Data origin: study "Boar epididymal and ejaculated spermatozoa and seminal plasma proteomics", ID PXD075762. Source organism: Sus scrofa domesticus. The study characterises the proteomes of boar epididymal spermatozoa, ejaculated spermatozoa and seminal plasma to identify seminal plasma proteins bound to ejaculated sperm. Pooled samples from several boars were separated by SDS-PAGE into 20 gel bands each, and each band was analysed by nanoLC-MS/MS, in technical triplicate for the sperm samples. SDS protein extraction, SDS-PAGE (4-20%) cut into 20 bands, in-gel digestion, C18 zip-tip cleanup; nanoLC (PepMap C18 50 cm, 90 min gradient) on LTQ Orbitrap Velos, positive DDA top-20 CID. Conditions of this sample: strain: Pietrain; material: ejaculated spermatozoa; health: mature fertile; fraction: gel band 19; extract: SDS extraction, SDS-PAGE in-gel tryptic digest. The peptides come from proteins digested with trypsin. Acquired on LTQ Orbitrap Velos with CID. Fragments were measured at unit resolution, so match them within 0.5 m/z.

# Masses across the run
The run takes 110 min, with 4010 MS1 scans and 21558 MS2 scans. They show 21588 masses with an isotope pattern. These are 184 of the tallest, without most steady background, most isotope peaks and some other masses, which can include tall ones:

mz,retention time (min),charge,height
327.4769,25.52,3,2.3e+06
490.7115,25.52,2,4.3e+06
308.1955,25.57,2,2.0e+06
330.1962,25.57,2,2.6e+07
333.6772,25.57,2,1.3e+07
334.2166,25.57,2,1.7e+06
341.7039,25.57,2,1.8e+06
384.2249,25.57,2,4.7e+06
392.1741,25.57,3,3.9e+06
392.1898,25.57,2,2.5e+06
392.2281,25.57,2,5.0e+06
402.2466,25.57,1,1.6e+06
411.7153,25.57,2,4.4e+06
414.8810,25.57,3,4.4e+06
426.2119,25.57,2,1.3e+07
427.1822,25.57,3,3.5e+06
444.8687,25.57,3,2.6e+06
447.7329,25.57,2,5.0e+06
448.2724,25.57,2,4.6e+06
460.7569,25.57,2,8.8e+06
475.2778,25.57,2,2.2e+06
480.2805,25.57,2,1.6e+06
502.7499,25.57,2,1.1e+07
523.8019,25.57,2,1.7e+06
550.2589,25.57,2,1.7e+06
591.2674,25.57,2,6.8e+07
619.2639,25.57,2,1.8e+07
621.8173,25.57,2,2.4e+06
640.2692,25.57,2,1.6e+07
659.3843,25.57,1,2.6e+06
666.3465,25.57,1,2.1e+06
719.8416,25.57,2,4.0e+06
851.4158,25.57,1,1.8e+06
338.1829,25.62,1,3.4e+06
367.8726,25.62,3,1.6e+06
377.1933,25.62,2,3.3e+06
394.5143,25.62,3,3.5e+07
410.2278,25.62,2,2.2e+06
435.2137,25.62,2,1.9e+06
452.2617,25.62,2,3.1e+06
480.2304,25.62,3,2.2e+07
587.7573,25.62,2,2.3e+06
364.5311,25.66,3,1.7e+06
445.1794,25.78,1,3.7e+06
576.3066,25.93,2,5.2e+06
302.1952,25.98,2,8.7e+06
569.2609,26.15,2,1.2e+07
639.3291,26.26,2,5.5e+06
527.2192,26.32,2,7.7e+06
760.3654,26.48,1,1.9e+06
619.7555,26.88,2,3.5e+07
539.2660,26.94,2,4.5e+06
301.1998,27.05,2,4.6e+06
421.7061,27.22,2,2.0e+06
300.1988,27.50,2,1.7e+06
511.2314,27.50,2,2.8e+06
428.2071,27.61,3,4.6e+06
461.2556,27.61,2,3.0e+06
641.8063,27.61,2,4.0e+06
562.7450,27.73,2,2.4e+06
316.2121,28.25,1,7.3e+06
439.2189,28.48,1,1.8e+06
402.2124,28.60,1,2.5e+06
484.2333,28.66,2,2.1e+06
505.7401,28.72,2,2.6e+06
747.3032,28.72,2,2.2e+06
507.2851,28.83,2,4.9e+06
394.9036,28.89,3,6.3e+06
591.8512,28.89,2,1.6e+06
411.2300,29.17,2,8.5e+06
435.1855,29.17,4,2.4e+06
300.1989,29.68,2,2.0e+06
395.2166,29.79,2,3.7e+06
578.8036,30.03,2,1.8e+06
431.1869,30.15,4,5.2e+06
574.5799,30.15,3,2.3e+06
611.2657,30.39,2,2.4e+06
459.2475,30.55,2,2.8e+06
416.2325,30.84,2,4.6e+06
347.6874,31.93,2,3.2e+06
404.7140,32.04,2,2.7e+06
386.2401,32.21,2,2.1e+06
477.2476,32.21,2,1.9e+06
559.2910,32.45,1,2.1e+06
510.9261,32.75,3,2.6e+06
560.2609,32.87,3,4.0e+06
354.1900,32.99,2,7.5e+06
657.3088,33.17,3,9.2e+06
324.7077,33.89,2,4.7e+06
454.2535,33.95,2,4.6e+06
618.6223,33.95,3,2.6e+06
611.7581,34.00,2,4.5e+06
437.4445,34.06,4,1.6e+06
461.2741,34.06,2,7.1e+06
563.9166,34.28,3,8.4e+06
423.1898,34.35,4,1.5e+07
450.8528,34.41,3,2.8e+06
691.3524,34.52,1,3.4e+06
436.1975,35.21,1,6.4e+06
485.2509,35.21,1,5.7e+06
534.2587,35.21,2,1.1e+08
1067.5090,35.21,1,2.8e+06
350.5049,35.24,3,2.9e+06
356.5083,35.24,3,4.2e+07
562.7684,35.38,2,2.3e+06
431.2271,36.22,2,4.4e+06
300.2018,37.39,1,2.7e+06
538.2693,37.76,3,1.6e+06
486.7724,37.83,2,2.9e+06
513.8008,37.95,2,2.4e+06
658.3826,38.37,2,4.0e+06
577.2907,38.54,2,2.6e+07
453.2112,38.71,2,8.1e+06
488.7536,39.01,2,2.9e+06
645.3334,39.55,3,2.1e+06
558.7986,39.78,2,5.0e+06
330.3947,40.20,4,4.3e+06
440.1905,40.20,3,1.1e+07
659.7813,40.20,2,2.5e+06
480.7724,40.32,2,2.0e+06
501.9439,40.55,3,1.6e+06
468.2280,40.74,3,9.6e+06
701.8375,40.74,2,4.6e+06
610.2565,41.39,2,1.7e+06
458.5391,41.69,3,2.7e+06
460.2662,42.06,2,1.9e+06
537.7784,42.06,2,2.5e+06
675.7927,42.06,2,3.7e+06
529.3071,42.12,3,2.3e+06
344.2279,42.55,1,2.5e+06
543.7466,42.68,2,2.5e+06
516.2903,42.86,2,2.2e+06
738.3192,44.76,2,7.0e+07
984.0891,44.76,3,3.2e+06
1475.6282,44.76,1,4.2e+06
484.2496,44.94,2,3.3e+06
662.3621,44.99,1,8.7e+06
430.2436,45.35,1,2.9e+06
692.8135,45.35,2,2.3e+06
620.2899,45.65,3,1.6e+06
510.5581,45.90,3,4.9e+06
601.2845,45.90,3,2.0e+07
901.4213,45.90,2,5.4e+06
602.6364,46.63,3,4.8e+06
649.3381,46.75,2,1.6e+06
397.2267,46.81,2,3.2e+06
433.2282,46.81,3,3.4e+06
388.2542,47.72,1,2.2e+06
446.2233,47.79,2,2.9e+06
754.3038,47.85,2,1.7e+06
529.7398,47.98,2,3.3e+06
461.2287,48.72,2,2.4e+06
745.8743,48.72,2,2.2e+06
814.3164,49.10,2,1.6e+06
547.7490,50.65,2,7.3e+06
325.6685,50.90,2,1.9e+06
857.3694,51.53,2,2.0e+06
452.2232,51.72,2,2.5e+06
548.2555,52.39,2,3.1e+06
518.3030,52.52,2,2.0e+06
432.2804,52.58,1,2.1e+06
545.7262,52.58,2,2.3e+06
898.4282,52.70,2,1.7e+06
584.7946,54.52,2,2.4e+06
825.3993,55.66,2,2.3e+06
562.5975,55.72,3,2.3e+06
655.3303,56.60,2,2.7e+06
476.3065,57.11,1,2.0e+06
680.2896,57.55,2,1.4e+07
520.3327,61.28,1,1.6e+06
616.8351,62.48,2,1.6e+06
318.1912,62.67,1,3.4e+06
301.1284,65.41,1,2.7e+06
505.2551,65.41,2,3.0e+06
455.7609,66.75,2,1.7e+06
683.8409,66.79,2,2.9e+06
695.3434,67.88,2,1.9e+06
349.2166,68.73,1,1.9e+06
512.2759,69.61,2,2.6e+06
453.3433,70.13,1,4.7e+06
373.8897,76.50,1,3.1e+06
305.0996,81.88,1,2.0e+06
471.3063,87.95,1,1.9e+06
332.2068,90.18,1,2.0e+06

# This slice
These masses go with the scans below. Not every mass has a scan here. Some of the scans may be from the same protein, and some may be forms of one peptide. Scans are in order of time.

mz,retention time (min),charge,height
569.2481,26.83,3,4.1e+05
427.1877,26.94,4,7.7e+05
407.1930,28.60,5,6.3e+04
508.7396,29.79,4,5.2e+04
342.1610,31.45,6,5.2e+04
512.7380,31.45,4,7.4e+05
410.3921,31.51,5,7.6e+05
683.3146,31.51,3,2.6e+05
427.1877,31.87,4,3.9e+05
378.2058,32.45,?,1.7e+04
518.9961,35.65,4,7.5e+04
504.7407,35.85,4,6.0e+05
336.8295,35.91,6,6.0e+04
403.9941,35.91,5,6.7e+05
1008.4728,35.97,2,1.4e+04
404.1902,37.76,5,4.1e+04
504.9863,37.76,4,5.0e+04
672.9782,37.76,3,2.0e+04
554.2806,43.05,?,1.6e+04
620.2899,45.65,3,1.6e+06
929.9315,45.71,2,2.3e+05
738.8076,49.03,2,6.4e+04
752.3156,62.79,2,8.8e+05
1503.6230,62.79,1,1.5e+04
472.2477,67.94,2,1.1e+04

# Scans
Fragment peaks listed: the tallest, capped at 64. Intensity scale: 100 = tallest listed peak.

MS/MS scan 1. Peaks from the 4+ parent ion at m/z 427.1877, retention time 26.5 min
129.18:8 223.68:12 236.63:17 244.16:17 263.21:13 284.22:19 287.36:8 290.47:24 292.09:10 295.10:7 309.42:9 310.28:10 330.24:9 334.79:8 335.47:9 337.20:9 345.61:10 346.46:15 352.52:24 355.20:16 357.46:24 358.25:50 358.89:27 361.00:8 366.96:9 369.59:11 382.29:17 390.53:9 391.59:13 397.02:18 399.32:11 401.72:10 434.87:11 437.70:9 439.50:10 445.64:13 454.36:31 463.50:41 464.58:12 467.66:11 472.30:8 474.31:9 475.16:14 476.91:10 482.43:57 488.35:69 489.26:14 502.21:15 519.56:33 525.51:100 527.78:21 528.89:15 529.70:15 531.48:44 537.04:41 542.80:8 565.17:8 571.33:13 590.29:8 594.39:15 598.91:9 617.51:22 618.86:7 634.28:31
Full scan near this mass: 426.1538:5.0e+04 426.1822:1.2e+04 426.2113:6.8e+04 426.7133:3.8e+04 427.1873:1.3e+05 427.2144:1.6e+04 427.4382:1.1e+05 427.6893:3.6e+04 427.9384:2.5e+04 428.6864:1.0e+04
Annotation: -
Possible identities: no peptide assigned

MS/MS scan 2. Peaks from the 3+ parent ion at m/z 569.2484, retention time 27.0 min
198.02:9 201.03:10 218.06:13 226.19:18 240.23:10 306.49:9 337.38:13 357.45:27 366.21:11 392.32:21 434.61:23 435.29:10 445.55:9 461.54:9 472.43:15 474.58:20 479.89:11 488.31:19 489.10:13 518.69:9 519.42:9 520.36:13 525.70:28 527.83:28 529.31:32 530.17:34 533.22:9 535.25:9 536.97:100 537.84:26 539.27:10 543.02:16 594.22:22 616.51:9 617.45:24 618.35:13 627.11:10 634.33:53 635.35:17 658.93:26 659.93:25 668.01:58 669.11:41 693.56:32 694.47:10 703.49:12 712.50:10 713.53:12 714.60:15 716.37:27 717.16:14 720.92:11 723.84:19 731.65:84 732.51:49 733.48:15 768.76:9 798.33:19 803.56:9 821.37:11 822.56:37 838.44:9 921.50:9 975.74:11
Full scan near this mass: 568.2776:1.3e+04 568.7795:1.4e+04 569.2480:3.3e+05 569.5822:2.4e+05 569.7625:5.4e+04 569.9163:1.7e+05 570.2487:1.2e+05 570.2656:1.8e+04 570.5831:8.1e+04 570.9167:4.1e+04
Annotation:
y3 +HC[+57.0215]R 472.43
y4 +G 529.31
y8++ 536.97
y9++ +D 594.22
y10++ +F 668.01
b4 519.42
b5 +D 634.33
b7 +FG 838.44
b2-H2O 226.19
b8++ or y11+++ 488.31
y11++ or y5 731.65
b5 13C 635.35
Possible identities:
  NEKFDFGHW[+15.9949]GHC[+57.0215]R (0.70)
  another sequence or form (0.30)
Protein: Sperm-associated acrosin inhibitor (P26461), if the peptide is right

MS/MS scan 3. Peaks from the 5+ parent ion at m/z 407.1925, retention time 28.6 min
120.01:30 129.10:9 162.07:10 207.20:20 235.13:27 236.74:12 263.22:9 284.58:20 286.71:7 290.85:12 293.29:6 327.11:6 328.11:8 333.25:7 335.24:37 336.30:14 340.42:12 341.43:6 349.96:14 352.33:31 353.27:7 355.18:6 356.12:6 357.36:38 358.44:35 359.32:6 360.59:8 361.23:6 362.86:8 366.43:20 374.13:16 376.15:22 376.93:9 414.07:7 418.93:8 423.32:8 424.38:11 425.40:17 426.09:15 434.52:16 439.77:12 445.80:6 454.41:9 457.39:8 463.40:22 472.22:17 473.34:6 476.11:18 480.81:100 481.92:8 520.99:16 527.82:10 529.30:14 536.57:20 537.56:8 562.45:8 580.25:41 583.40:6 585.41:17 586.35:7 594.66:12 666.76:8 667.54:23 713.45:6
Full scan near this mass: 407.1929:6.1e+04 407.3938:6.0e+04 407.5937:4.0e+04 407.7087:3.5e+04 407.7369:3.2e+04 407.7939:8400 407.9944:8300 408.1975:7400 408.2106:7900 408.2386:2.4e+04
Annotation:
y2 +C[+57.0215]R 335.24
y3 +H 472.22
y3++ 236.74
y4 +G 529.30
y5++ +W[+15.9949] 366.43
y7++ +GH 463.40
y9++ +DF 594.66
b6++ 349.96
b8++ +FD 480.81
b4-NH3 424.38
imm(F) 120.01
y3 13C 473.34
Possible identities:
  LGRNEKFDFGHW[+15.9949]GHC[+57.0215]R (0.55)
  LGRNEKFDFGH[+15.9949]WGHC[+57.0215]R (0.20)
  another sequence or form (0.25)
These differ only in where the modification sits.
Protein: Sperm-associated acrosin inhibitor (P26461), if the peptide is right

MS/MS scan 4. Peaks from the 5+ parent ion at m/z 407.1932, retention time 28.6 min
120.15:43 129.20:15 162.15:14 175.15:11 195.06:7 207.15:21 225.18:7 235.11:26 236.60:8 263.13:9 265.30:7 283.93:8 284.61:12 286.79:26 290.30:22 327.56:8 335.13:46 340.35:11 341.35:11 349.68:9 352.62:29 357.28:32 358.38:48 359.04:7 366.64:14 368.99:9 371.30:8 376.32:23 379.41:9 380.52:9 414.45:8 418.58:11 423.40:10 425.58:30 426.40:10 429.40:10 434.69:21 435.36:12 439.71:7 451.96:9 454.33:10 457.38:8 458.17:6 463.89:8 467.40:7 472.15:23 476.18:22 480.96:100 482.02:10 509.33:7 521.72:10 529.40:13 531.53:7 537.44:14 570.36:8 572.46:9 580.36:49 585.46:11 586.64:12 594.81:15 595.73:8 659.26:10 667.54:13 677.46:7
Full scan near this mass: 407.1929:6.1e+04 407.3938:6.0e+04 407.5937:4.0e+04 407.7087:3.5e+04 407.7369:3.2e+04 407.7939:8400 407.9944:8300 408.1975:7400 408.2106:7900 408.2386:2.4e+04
Annotation:
y1 +R 175.15
y2 +C[+57.0215] 335.13
y3 +H 472.15
y4 +G 529.40
y4++ 265.30
b5 570.36
b8++ +KFD 480.96
y8+++ or y5++ 358.38
imm(F) 120.15
Possible identities:
  LGRNEKFDFGH[+15.9949]WGHC[+57.0215]R (0.50)
  LGRNEKFDFGHW[+15.9949]GHC[+57.0215]R (0.20)
  another sequence or form (0.30)
These differ only in where the modification sits.
Protein: Sperm-associated acrosin inhibitor (P26461), if the peptide is right

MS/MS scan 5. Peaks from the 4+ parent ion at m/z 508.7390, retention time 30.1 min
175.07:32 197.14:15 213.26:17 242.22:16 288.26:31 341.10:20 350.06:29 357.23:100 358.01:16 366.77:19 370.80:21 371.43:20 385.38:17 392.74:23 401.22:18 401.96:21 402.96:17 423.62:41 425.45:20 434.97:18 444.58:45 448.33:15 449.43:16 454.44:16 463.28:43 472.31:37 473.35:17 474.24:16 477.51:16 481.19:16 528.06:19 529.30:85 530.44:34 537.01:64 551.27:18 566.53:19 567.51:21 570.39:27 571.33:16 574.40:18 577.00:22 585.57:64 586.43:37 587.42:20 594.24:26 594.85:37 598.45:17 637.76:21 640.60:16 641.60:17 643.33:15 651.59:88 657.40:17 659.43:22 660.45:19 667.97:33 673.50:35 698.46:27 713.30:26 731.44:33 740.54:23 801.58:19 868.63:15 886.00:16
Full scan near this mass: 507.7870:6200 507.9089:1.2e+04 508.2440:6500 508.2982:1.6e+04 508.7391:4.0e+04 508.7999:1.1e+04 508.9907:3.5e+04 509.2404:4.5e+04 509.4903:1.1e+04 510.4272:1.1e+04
Annotation:
y1 +R 175.07
y3 +HC[+57.0215] 472.31
y4 +G 529.30
y5 +W[+15.9949] 731.44
y7++ +GH 463.28
y8++ +F 537.01
y9++ +D 594.24
y10++ +F 667.97
b5 570.39
b6 +K 698.46
b7++ +F 423.62
b11++ 651.59
y6++ or b11+++ 434.97
y4 13C 530.44
Possible identities:
  LGRNEKFDFGHW[+15.9949]GHC[+57.0215]R (0.60)
  LGRNEKFDFGH[+15.9949]WGHC[+57.0215]R (0.15)
  another sequence or form (0.25)
These differ only in where the modification sits.
Protein: Sperm-associated acrosin inhibitor (P26461), if the peptide is right

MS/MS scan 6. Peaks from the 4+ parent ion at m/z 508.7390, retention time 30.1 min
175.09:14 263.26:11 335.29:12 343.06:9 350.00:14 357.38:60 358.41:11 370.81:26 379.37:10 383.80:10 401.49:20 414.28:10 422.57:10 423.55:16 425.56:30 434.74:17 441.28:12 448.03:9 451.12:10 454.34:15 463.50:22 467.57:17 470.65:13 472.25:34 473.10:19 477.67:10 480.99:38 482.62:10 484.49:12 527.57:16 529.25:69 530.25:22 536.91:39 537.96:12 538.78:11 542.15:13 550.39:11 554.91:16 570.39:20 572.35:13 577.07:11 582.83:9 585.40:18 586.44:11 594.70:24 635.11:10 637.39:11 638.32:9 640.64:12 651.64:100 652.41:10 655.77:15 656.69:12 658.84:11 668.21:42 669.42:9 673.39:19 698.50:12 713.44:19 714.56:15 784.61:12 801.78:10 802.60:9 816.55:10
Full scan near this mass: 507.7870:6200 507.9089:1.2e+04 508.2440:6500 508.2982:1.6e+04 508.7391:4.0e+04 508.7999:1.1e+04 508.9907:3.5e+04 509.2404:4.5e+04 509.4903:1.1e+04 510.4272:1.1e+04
Annotation:
y1 +R 175.09
y2 +C[+57.0215] 335.29
y3 +H 472.25
y4 +G 529.25
y8++ 536.91
y10++ +FD 668.21
b4 441.28
b5 +E 570.39
b6 +K 698.50
b8++ +FD 480.99
b10++ +FG 582.83
b11++ +H 651.64
y4 13C 530.25
Possible identities:
  LGRNEKFDFGHW[+15.9949]GHC[+57.0215]R (0.55)
  LGRNEKFDFGH[+15.9949]WGHC[+57.0215]R (0.20)
  another sequence or form (0.25)
These differ only in where the modification sits.
Protein: Sperm-associated acrosin inhibitor (P26461), if the peptide is right

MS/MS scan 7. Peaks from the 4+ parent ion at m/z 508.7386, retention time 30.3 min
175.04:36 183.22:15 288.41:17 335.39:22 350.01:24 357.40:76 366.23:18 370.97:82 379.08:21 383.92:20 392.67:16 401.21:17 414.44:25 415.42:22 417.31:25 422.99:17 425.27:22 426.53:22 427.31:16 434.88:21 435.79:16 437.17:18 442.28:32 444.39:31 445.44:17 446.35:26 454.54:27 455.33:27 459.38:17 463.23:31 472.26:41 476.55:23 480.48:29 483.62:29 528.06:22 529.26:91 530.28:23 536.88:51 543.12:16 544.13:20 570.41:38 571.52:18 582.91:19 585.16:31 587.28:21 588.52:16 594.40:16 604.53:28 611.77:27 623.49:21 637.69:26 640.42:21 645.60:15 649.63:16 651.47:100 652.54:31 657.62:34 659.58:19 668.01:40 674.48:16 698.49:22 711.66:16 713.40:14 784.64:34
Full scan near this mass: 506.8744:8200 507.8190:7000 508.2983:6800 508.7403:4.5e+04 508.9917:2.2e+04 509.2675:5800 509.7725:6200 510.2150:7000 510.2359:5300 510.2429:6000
Annotation:
y1 +R 175.04
y3 +HC[+57.0215] 472.26
y4 +G 529.26
y7++ +GHW[+15.9949] 463.23
y8++ +F 536.88
y9++ +D 594.40
y10++ +F 668.01
b5 570.41
b6 +K 698.49
b6++ 350.01
b10++ 582.91
b11++ +H 651.47
y6++ or b11+++ 434.88
y4 13C 530.28
b5 13C 571.52
Possible identities:
  LGRNEKFDFGHW[+15.9949]GHC[+57.0215]R (0.85)
  another sequence or form (0.15)
Protein: Sperm-associated acrosin inhibitor (P26461)

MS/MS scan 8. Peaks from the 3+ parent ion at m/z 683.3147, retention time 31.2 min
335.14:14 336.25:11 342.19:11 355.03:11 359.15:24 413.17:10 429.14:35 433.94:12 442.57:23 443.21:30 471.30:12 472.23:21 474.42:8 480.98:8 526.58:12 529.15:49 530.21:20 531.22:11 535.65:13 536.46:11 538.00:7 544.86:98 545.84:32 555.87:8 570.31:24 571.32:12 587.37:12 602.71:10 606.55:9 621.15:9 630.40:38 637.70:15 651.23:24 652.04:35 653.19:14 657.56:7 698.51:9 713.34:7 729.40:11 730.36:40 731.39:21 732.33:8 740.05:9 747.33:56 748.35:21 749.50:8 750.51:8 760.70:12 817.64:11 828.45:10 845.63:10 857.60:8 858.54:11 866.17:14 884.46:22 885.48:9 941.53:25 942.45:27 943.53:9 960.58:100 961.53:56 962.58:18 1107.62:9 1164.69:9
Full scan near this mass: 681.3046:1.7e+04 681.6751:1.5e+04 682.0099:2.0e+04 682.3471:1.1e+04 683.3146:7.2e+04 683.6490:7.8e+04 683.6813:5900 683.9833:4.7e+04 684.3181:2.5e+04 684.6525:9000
Relative to scan 7, this peptide measures about 16.00 Da heavier. Shared peaks include that scan's b5, b6, b11++, y3 and y4. Moved by the same mass, divided by the ion's charge: that scan's y8++ to 544.86, y9++ to 602.71.
Annotation:
y2 +C[+57.0215]R 335.14
y3 +H 472.23
y4 +G 529.15
y5 +W[+31.9898] 747.33
y6 +H 884.46
y7 +G 941.53
y8++ +F 544.86
y9++ +D 602.71
y11++ +KF 740.05
b5 570.31
b6 +K 698.51
b7 +F 845.63
b8 +D 960.58
b8++ 480.98
b9 +F 1107.62
b10 +G 1164.69
b11++ +H 651.23
b12++ +W[+31.9898] 760.70
b14++ +GH 857.60
y5-H2O 729.40
b7-NH3 828.45
y4 13C 530.21
y5 13C 748.35
y6 13C 885.48
b8 13C 961.53
Possible identities:
  LGRNEKFDFGHW[+31.9898]GHC[+57.0215]R (0.90)
Protein: Sperm-associated acrosin inhibitor (P26461)

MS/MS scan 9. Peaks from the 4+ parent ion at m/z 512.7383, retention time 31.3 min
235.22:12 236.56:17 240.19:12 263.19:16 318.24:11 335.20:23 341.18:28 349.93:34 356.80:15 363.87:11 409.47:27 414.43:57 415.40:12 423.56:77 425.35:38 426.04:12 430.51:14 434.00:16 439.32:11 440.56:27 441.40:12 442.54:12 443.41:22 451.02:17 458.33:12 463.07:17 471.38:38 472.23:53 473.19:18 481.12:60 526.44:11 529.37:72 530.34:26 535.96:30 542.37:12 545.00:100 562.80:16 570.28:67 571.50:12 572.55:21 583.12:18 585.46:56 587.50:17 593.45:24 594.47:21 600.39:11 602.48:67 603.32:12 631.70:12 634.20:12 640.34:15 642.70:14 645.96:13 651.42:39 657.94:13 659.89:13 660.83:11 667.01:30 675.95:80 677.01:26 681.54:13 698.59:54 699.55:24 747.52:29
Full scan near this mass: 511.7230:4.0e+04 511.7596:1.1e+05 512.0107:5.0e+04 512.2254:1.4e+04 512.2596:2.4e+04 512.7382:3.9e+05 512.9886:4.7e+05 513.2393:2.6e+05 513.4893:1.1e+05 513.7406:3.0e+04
Same neutral mass as scan 8, at another charge and at about the same time. Recurring here: that scan's b8++, b11++, y2, y3, y4, y5, y8++ and y9++.
Annotation:
y2 +C[+57.0215]R 335.20
y3 +H 472.23
y4 +G 529.37
y5 +W[+31.9898] 747.52
y8++ +FGH 545.00
y9++ +D 602.48
y10++ +F 675.95
b5 570.28
b6 +K 698.59
b6++ 349.93
b7++ +F 423.56
b8++ +D 481.12
b10++ +FG 583.12
b11++ +H 651.42
y3 13C 473.19
y4 13C 530.34
b6 13C 699.55
Possible identities:
  LGRNEKFDFGHW[+31.9898]GHC[+57.0215]R (0.90)
Protein: Sperm-associated acrosin inhibitor (P26461)

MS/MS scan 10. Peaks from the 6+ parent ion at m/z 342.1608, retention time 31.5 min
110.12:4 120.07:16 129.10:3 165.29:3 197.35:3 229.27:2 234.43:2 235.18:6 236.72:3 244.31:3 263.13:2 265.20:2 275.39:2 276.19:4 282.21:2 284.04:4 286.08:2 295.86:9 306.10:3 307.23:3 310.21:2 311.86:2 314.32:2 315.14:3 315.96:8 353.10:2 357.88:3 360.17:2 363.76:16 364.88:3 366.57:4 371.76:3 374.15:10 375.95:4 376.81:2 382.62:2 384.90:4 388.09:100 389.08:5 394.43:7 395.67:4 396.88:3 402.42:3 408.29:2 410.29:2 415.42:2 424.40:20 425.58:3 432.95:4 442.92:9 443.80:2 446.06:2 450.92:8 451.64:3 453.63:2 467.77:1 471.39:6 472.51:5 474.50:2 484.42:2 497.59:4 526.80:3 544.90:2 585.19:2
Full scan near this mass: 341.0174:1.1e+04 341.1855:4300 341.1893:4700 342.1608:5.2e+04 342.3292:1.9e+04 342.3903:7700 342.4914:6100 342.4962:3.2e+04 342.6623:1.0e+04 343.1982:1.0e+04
Annotation:
y5++ 374.15
y6++ +H 442.92
y8+++ +FG 363.76
b4-NH3 424.40
imm(H) 110.12
imm(F) 120.07
b4-NH3 13C 425.58
Possible identities:
  LGRNEKFDFGHW[+31.9898]GHC[+57.0215]R (0.85)
  another sequence or form (0.15)
Protein: Sperm-associated acrosin inhibitor (P26461)

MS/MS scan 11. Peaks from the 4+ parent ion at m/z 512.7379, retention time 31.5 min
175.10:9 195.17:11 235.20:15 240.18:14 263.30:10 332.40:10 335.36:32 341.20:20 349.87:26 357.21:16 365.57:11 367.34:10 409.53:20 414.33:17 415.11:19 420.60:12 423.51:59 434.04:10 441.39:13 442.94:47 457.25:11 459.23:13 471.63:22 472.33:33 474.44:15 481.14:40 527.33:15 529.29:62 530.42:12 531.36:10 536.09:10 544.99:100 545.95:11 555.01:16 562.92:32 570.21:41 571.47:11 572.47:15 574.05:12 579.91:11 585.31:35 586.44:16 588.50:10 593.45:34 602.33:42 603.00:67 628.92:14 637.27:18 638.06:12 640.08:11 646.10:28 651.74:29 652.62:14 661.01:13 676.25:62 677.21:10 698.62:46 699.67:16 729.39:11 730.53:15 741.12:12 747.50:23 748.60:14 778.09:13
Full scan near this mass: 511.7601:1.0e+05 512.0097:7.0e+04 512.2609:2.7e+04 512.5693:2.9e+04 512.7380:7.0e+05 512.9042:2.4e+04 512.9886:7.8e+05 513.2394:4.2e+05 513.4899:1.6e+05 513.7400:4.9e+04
The same neutral mass as scan 8, at another charge and at about the same time. Recurring here: that scan's b6, b8++, y2, y3, y4, y5, y8++ and y9++.
Annotation:
y1 +R 175.10
y2 +C[+57.0215] 335.36
y3 +H 472.33
y4 +G 529.29
y5 +W[+31.9898] 747.50
y6++ +H 442.94
y8++ +FG 544.99
y9++ +D 602.33
y10++ +F 676.25
b4 441.39
b6 +EK 698.62
b6++ 349.87
b7++ +F 423.51
b8++ +D 481.14
b11++ +FGH 651.74
y5-H2O 729.39
y4 13C 530.42
b6 13C 699.67
y5 13C 748.60
Possible identities:
  LGRNEKFDFGHW[+31.9898]GHC[+57.0215]R (0.90)
Protein: Sperm-associated acrosin inhibitor (P26461)

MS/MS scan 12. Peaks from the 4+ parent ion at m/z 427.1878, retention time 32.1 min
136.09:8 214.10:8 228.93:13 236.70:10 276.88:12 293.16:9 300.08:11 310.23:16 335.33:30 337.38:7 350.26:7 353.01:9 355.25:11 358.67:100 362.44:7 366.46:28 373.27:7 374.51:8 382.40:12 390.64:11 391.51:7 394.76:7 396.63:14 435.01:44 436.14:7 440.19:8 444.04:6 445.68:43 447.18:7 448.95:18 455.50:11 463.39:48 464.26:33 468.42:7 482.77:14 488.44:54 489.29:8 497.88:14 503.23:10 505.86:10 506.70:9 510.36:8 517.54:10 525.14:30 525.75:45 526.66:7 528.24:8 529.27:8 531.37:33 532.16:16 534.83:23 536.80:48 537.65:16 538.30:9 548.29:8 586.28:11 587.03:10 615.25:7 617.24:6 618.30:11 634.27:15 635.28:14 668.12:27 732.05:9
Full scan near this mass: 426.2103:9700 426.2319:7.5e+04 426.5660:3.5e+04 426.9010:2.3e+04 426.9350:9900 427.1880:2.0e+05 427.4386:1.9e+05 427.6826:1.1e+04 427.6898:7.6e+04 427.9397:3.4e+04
Against scan 7, this peptide measures about 326.20 Da lighter. Shared peaks include that scan's y7++, y8++ and y10++.
Annotation:
y2 +C[+57.0215]R 335.33
y3++ +H 236.70
y6++ +HW[+15.9949]G 435.01
y7++ +G 463.39
y8++ +F 536.80
y10++ +FD 668.12
y10+++ 445.68
y11++ +K 732.05
y12+++ +E 531.37
b5 634.27
b3-NH3 355.25
b5-NH3 617.24
b8++ or y11+++ 488.44
Possible identities:
  NEKFDFGHW[+15.9949]GHC[+57.0215]R (0.65)
  NEKFDFGHWGH[+15.9949]C[+57.0215]R (0.05)
  another sequence or form (0.30)
These differ only in where the modification sits.
Protein: Sperm-associated acrosin inhibitor (P26461), if the peptide is right

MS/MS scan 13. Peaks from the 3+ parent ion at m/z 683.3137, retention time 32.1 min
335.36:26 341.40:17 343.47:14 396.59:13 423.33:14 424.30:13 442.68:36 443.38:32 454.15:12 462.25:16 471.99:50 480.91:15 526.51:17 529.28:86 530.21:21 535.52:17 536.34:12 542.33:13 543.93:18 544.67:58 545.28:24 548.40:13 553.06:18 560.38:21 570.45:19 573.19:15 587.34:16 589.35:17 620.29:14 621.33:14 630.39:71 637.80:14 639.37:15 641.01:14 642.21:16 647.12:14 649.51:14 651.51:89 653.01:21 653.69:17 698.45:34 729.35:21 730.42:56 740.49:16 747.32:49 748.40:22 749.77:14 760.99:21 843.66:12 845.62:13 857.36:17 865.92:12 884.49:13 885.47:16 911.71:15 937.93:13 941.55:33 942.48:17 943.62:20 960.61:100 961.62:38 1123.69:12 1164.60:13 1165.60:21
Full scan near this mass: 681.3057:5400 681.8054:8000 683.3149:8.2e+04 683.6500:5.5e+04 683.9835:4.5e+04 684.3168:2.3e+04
The same precursor as scan 8. Shared peaks include scan 8's b11++, b14++, y2, y4, y5, y6, y7 and y8++.
Annotation:
y2 +C[+57.0215]R 335.36
y4 +GH 529.28
y5 +W[+31.9898] 747.32
y6 +H 884.49
y6++ 442.68
y7 +G 941.55
y8++ +F 544.67
b5 570.45
b6 +K 698.45
b7 +F 845.62
b8 +D 960.61
b8++ 480.91
b10 +FG 1164.60
b11++ +H 651.51
b14++ +W[+31.9898]GH 857.36
y5-H2O 729.35
b4-H2O or b7++ 423.33
y3 or b8-H2O++ 471.99
y4 13C 530.21
y5 13C 748.40
y7 13C 942.48
b8 13C 961.62
Possible identities:
  LGRNEKFDFGHW[+31.9898]GHC[+57.0215]R (0.90)
Protein: Sperm-associated acrosin inhibitor (P26461)

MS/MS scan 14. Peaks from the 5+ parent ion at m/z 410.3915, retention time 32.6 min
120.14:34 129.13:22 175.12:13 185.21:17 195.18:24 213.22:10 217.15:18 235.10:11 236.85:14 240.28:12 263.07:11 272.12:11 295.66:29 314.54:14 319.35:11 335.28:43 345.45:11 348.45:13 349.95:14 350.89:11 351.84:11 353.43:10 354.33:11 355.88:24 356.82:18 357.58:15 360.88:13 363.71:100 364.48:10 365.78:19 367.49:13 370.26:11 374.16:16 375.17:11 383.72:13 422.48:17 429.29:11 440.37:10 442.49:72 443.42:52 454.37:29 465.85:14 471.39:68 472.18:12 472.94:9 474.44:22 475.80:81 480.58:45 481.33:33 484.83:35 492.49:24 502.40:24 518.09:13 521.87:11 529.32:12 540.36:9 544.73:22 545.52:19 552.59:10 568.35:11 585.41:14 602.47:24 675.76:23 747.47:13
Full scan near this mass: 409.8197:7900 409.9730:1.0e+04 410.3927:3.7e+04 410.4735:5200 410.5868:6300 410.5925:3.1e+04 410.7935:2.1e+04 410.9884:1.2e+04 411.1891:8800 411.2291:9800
The same neutral mass as scan 8, at another charge. Recurring here: scan 8's b8++, y2, y4, y5, y8++ and y9++.
Annotation:
y1 +R 175.12
y2 +C[+57.0215] 335.28
y4 +GH 529.32
y5 +W[+31.9898] 747.47
y7++ +GH 471.39
y8++ +F 544.73
y8+++ 363.71
y9++ +D 602.47
y10++ +F 675.76
b8++ 480.58
imm(F) 120.14
Possible identities:
  LGRNEKFDFGHW[+31.9898]GHC[+57.0215]R (0.90)
Protein: Sperm-associated acrosin inhibitor (P26461)

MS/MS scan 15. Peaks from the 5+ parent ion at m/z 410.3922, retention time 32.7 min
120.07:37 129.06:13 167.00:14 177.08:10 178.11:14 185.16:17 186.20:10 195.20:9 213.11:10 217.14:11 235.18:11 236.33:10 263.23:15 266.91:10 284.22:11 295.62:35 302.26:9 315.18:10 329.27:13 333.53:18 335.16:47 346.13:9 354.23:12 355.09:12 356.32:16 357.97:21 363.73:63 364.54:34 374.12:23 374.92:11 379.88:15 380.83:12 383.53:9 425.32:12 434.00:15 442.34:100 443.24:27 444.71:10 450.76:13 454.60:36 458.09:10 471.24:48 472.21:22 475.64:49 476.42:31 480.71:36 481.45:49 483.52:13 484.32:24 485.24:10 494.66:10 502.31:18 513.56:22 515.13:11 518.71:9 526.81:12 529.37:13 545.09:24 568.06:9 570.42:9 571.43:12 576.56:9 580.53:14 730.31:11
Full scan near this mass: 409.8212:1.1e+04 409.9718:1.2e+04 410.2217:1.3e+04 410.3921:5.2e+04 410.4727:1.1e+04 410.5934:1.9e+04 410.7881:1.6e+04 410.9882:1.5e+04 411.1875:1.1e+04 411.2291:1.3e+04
Same neutral mass as scan 9, in a different charge state. The peaks in common include scan 9's b5, b8++, y2 and y4.
Annotation:
y2 +C[+57.0215]R 335.16
y4 +GH 529.37
y7++ +GHW[+31.9898] 471.24
y8+++ +F 363.73
b5 570.42
b8++ +KFD 480.71
imm(F) 120.07
Possible identities:
  LGRNEKFDFGHW[+31.9898]GHC[+57.0215]R (0.90)
Protein: Sperm-associated acrosin inhibitor (P26461)

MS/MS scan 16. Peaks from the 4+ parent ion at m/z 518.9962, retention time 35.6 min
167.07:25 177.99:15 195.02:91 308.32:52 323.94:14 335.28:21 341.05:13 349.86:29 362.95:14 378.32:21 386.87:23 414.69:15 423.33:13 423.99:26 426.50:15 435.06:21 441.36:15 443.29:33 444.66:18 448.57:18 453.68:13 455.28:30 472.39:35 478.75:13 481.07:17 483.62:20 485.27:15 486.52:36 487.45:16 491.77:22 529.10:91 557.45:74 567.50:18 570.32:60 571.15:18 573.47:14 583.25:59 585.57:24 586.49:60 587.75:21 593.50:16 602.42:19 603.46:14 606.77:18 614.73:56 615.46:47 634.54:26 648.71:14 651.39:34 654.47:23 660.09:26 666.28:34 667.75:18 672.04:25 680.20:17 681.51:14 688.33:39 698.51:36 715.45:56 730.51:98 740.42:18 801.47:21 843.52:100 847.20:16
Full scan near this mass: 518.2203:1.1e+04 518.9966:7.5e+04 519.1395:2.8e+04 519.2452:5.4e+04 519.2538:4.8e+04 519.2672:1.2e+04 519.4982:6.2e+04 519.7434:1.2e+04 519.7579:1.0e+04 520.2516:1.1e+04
Annotation:
y2 +C[+57.0215]R 335.28
y3 +H 472.39
y4 +G 529.10
y5 +W 715.45
y8++ +FGH[+57.0215] 557.45
y9++ +D 614.73
y10++ +F 688.33
b4 441.36
b5 +E 570.32
b6 +K 698.51
b6++ 349.86
b8++ +FD 481.07
b11++ +FGH[+57.0215] 680.20
b13++ +WG 801.47
b6-NH3 681.51
b4-H2O or b7++ 423.33
y3-NH3 or y6++ 455.28
b10++ or y13+++ 583.25
b5 13C 571.15
Possible identities:
  LGRNEKFDFGH[+57.0215]WGHC[+57.0215]R (0.45)
  LGRNEKFDFGHWGH[+57.0215]C[+57.0215]R (0.25)
  another sequence or form (0.30)
These differ only in where the modification sits.
Protein: Sperm-associated acrosin inhibitor (P26461), if the peptide is right

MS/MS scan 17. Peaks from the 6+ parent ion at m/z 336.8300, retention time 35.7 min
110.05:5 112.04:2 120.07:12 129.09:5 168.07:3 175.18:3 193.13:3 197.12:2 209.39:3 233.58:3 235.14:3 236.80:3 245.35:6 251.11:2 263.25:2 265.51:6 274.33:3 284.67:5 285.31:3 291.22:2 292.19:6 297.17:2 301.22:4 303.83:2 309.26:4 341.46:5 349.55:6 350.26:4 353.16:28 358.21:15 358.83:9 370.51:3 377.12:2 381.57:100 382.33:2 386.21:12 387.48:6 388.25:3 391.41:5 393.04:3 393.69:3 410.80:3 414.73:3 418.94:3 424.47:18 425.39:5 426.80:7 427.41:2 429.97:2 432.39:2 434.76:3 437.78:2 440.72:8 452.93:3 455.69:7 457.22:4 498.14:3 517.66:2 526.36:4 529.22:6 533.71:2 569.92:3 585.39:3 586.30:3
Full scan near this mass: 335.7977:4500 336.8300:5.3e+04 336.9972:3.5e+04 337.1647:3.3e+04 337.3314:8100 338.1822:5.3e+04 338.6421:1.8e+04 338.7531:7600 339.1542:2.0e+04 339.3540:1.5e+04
Annotation:
y1 +R 175.18
y5++ 358.21
y8+++ +FGH 353.16
imm(H) 110.05
imm(F) 120.07
Possible identities:
  LGRNEKFDFGHWGHC[+57.0215]R (0.98)
Protein: Sperm-associated acrosin inhibitor (P26461)

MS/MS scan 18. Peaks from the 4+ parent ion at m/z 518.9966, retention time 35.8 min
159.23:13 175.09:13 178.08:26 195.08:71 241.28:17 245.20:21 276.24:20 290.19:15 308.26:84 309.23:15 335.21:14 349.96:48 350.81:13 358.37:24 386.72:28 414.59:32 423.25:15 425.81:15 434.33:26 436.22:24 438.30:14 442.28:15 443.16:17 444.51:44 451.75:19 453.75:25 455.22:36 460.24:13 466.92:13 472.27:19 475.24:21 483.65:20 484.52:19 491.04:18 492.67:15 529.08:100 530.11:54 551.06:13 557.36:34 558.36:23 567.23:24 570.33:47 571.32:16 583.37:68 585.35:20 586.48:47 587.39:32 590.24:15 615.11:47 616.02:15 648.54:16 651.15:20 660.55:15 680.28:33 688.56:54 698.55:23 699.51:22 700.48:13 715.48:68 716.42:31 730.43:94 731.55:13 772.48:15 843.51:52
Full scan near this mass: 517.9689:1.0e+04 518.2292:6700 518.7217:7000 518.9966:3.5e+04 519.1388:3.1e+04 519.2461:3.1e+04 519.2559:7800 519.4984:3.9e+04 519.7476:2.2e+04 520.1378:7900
Annotation: -
Possible identities: no reliable match

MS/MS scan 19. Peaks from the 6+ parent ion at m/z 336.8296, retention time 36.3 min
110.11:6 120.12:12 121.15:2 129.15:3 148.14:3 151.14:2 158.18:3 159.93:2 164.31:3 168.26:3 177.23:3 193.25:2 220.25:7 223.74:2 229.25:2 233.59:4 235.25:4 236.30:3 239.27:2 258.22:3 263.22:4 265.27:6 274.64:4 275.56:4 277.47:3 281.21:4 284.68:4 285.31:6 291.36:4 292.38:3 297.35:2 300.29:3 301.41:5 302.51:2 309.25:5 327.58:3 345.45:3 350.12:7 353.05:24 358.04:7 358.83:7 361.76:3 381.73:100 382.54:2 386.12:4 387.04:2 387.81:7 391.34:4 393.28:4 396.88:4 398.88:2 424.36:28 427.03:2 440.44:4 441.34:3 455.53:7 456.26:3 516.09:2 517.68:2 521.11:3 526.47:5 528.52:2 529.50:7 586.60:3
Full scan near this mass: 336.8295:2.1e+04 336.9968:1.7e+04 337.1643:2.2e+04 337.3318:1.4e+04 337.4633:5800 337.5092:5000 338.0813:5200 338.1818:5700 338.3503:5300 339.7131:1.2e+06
Annotation:
y8+++ 353.05
b4-NH3 424.36
imm(H) 110.11
imm(F) 120.12
Possible identities:
  LGRNEKFDFGHWGHC[+57.0215]R (0.95)
Protein: Sperm-associated acrosin inhibitor (P26461)

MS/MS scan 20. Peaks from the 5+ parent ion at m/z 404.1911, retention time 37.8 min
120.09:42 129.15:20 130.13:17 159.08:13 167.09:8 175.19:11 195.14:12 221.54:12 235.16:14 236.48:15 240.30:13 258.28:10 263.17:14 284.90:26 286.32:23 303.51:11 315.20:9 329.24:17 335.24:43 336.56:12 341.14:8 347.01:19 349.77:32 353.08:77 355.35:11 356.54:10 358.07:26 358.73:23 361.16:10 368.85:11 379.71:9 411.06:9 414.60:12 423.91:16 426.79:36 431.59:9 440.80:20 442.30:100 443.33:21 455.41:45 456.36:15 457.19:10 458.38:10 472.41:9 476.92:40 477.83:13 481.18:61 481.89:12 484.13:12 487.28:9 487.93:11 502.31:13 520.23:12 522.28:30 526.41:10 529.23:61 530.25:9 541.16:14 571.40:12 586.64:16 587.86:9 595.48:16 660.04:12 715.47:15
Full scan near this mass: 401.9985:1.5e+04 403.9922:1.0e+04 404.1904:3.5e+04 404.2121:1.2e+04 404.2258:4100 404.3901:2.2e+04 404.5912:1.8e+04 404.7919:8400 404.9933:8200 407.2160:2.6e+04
Against scan 7, this peptide measures about 15.01 Da lighter. The peaks in common include scan 7's y1 and y4. Shifted by that mass, divided by the ion's charge: scan 7's y7++ to 455.41, y9++ to 586.64, y10++ to 660.04.
Annotation:
y1 +R 175.19
y2 +C[+57.0215] 335.24
y4 +GH 529.23
y5 +W 715.47
y6++ +H 426.79
y7++ +G 455.41
y8+++ +F 353.08
y9++ +D 586.64
y10++ +F 660.04
b4 442.30
b5 +E 571.40
b5++ 286.32
b7++ +KF 423.91
b8++ +D 481.18
y3 or b8-H2O++ 472.41
imm(F) 120.09
imm(W) 159.08
b4 13C 443.33
y4 13C 530.25
Possible identities:
  LGRN[+0.9840]EKFDFGHWGHC[+57.0215]R (0.95)
Protein: Sperm-associated acrosin inhibitor (P26461)

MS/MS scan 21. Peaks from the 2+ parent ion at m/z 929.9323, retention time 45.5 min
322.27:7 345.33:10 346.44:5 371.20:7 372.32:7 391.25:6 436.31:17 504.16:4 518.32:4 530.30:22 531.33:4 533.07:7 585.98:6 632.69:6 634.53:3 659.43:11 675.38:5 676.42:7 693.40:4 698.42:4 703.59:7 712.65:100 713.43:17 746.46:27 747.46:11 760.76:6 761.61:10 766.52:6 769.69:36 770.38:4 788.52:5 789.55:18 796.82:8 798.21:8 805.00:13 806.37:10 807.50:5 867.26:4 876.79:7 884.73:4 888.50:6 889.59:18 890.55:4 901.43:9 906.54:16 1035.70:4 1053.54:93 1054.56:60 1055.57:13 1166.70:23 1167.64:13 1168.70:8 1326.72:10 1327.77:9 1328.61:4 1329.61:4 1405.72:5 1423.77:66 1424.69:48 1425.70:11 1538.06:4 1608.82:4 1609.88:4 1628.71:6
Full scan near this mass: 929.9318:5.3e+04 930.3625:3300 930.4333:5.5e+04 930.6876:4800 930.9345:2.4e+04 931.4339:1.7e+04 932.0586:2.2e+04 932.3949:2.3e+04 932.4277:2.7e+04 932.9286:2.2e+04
Annotation:
y3 +LGR 345.33
y4 +K[+57.0215] 530.30
y5 +E 659.43
y6 +S 746.46
y7 +C[+57.0215] 906.54
y8 +F 1053.54
y9 +I 1166.70
y10 +C[+57.0215] 1326.72
y11 +P 1423.77
y11++ 712.65
y12++ +N 769.69
y13 +A 1608.82
y13++ 805.00
b3 +SYA 322.27
b4 +N 436.31
b6 +PC[+57.0215] 693.40
b7 +I 806.37
b11 1329.61
y7-H2O 888.50
y7-NH3 889.59
y8-H2O 1035.70
y8-H2O++ 518.32
y11-H2O 1405.72
b6-H2O 675.38
b6-NH3 676.42
b7-H2O 788.52
b7-NH3 789.55
b13-H2O 1609.88
y4 13C 531.33
y6 13C 747.46
b7 13C 807.50
y7-NH3 13C 890.55
y8 13C 1054.56
y9 13C 1167.64
y10 13C 1327.77
y11 13C 1424.69
Possible identities:
  SYANPC[+57.0215]IFC[+57.0215]SEK[+57.0215]LGR (0.90)
Protein: Sperm-associated acrosin inhibitor (P26461)

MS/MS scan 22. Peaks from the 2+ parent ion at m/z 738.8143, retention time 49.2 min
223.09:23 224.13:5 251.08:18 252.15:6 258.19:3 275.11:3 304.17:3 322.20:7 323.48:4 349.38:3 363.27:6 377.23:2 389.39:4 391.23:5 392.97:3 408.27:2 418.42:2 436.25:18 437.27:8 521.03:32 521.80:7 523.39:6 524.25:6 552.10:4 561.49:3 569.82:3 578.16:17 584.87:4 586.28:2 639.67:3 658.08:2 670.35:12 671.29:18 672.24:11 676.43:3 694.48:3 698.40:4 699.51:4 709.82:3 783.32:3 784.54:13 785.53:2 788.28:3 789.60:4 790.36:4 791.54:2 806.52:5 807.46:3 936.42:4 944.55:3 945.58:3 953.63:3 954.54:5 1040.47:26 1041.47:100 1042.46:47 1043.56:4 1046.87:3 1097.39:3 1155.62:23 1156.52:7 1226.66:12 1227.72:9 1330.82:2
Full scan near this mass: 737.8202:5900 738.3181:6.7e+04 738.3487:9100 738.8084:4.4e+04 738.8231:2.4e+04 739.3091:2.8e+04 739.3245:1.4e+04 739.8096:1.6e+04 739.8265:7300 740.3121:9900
Annotation:
y3 +SEK 363.27
y4 +C[+57.0215] 523.39
y5 +F 670.35
y6 +I 783.32
y8 +PC[+57.0215] 1040.47
y8++ 521.03
y9 +N[+0.9840] 1155.62
y9++ 578.16
y10 +A 1226.66
b2 +SY 251.08
b3 +A 322.20
b6 +N[+0.9840]PC[+57.0215] 694.48
b8 +IF 954.54
y2-H2O 258.19
b3-H2O 304.17
b6-H2O 676.43
b8-H2O 936.42
b9-NH3 1097.39
a2 223.09
y9 13C 1156.52
y10 13C 1227.72
Possible identities:
  SYAN[+0.9840]PC[+57.0215]IFC[+57.0215]SEK (0.45)
  another sequence or form (0.55)
Protein: Sperm-associated acrosin inhibitor (P26461), if the peptide is right

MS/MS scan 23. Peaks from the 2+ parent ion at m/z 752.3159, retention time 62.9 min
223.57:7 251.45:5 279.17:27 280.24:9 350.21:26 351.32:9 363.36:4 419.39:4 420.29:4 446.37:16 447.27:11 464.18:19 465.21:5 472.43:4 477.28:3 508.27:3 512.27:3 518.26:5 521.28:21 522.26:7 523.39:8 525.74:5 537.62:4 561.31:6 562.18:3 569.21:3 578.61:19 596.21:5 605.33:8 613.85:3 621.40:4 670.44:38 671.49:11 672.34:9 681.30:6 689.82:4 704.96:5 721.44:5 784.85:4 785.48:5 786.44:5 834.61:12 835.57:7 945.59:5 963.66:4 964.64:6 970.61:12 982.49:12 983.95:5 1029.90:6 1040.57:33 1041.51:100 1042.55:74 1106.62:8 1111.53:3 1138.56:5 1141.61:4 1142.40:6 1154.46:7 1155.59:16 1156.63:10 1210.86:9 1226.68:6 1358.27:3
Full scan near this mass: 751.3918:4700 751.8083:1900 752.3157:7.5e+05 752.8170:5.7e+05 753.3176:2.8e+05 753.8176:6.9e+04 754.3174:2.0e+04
Annotation:
y3 +SEK 363.36
y4 +C[+57.0215] 523.39
y5 +F 670.44
y7++ +C[+57.0215]I 472.43
y8 +P 1040.57
y9 +N 1154.46
b2 +[+27.9949]-SY 279.17
b3 +A 350.21
b4 +N 464.18
b5 +P 561.31
b6 +C[+57.0215] 721.44
b7 +I 834.61
b9 +FC[+57.0215] 1141.61
b4-H2O 446.37
b8-H2O 963.66
b3 13C 351.32
b4 13C 465.21
y5 13C 671.49
b7 13C 835.57
Possible identities:
  [+27.9949]-SYANPC[+57.0215]IFC[+57.0215]SEK (0.90)
Protein: Sperm-associated acrosin inhibitor (P26461)

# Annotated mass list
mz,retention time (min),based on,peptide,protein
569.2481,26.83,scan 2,NEKFDFGHW[+15.9949]GHC[+57.0215]R (uncertain),"Sperm-associated acrosin inhibitor (P26461), if the peptide is right"
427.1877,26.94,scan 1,unknown,-
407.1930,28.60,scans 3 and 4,LGRNEKFDFGHW[+15.9949]GHC[+57.0215]R (uncertain),"Sperm-associated acrosin inhibitor (P26461), if the peptide is right"
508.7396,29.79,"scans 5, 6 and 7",LGRNEKFDFGHW[+15.9949]GHC[+57.0215]R,Sperm-associated acrosin inhibitor (P26461)
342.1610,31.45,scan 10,LGRNEKFDFGHW[+31.9898]GHC[+57.0215]R,Sperm-associated acrosin inhibitor (P26461)
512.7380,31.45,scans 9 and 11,LGRNEKFDFGHW[+31.9898]GHC[+57.0215]R,Sperm-associated acrosin inhibitor (P26461)
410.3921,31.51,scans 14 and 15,LGRNEKFDFGHW[+31.9898]GHC[+57.0215]R,Sperm-associated acrosin inhibitor (P26461)
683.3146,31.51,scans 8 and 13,LGRNEKFDFGHW[+31.9898]GHC[+57.0215]R,Sperm-associated acrosin inhibitor (P26461)
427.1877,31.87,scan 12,NEKFDFGHW[+15.9949]GHC[+57.0215]R (uncertain),"Sperm-associated acrosin inhibitor (P26461), if the peptide is right"
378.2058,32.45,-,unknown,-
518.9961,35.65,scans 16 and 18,LGRNEKFDFGH[+57.0215]WGHC[+57.0215]R (only a guess),"Sperm-associated acrosin inhibitor (P26461), if the peptide is right"
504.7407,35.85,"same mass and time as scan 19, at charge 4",LGRNEKFDFGHWGHC[+57.0215]R,Sperm-associated acrosin inhibitor (P26461)
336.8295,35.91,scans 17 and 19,LGRNEKFDFGHWGHC[+57.0215]R,Sperm-associated acrosin inhibitor (P26461)
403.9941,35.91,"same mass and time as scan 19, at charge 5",LGRNEKFDFGHWGHC[+57.0215]R,Sperm-associated acrosin inhibitor (P26461)
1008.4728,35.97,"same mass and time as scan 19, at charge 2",LGRNEKFDFGHWGHC[+57.0215]R,Sperm-associated acrosin inhibitor (P26461)
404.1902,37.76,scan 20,LGRN[+0.9840]EKFDFGHWGHC[+57.0215]R,Sperm-associated acrosin inhibitor (P26461)
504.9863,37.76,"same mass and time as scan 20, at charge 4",LGRN[+0.9840]EKFDFGHWGHC[+57.0215]R,Sperm-associated acrosin inhibitor (P26461)
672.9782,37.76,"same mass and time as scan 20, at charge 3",LGRN[+0.9840]EKFDFGHWGHC[+57.0215]R,Sperm-associated acrosin inhibitor (P26461)
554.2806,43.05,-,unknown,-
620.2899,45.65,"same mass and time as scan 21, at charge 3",SYANPC[+57.0215]IFC[+57.0215]SEK[+57.0215]LGR,Sperm-associated acrosin inhibitor (P26461)
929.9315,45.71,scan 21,SYANPC[+57.0215]IFC[+57.0215]SEK[+57.0215]LGR,Sperm-associated acrosin inhibitor (P26461)
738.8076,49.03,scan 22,SYAN[+0.9840]PC[+57.0215]IFC[+57.0215]SEK (only a guess),"Sperm-associated acrosin inhibitor (P26461), if the peptide is right"
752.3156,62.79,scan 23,[+27.9949]-SYANPC[+57.0215]IFC[+57.0215]SEK,Sperm-associated acrosin inhibitor (P26461)
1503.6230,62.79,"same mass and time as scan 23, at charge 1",[+27.9949]-SYANPC[+57.0215]IFC[+57.0215]SEK,Sperm-associated acrosin inhibitor (P26461)
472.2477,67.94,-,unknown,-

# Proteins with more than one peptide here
- Scans 7, 8, 9, 10, 11, 13, 14, 15, 17, 19, 20, 21 and 23: 3 peptides of Sperm-associated acrosin inhibitor (P26461). These scans cover residues 62-89 of its 97 residues. Scans 2, 3, 4, 5, 6, 12, 16 and 22 may belong here too.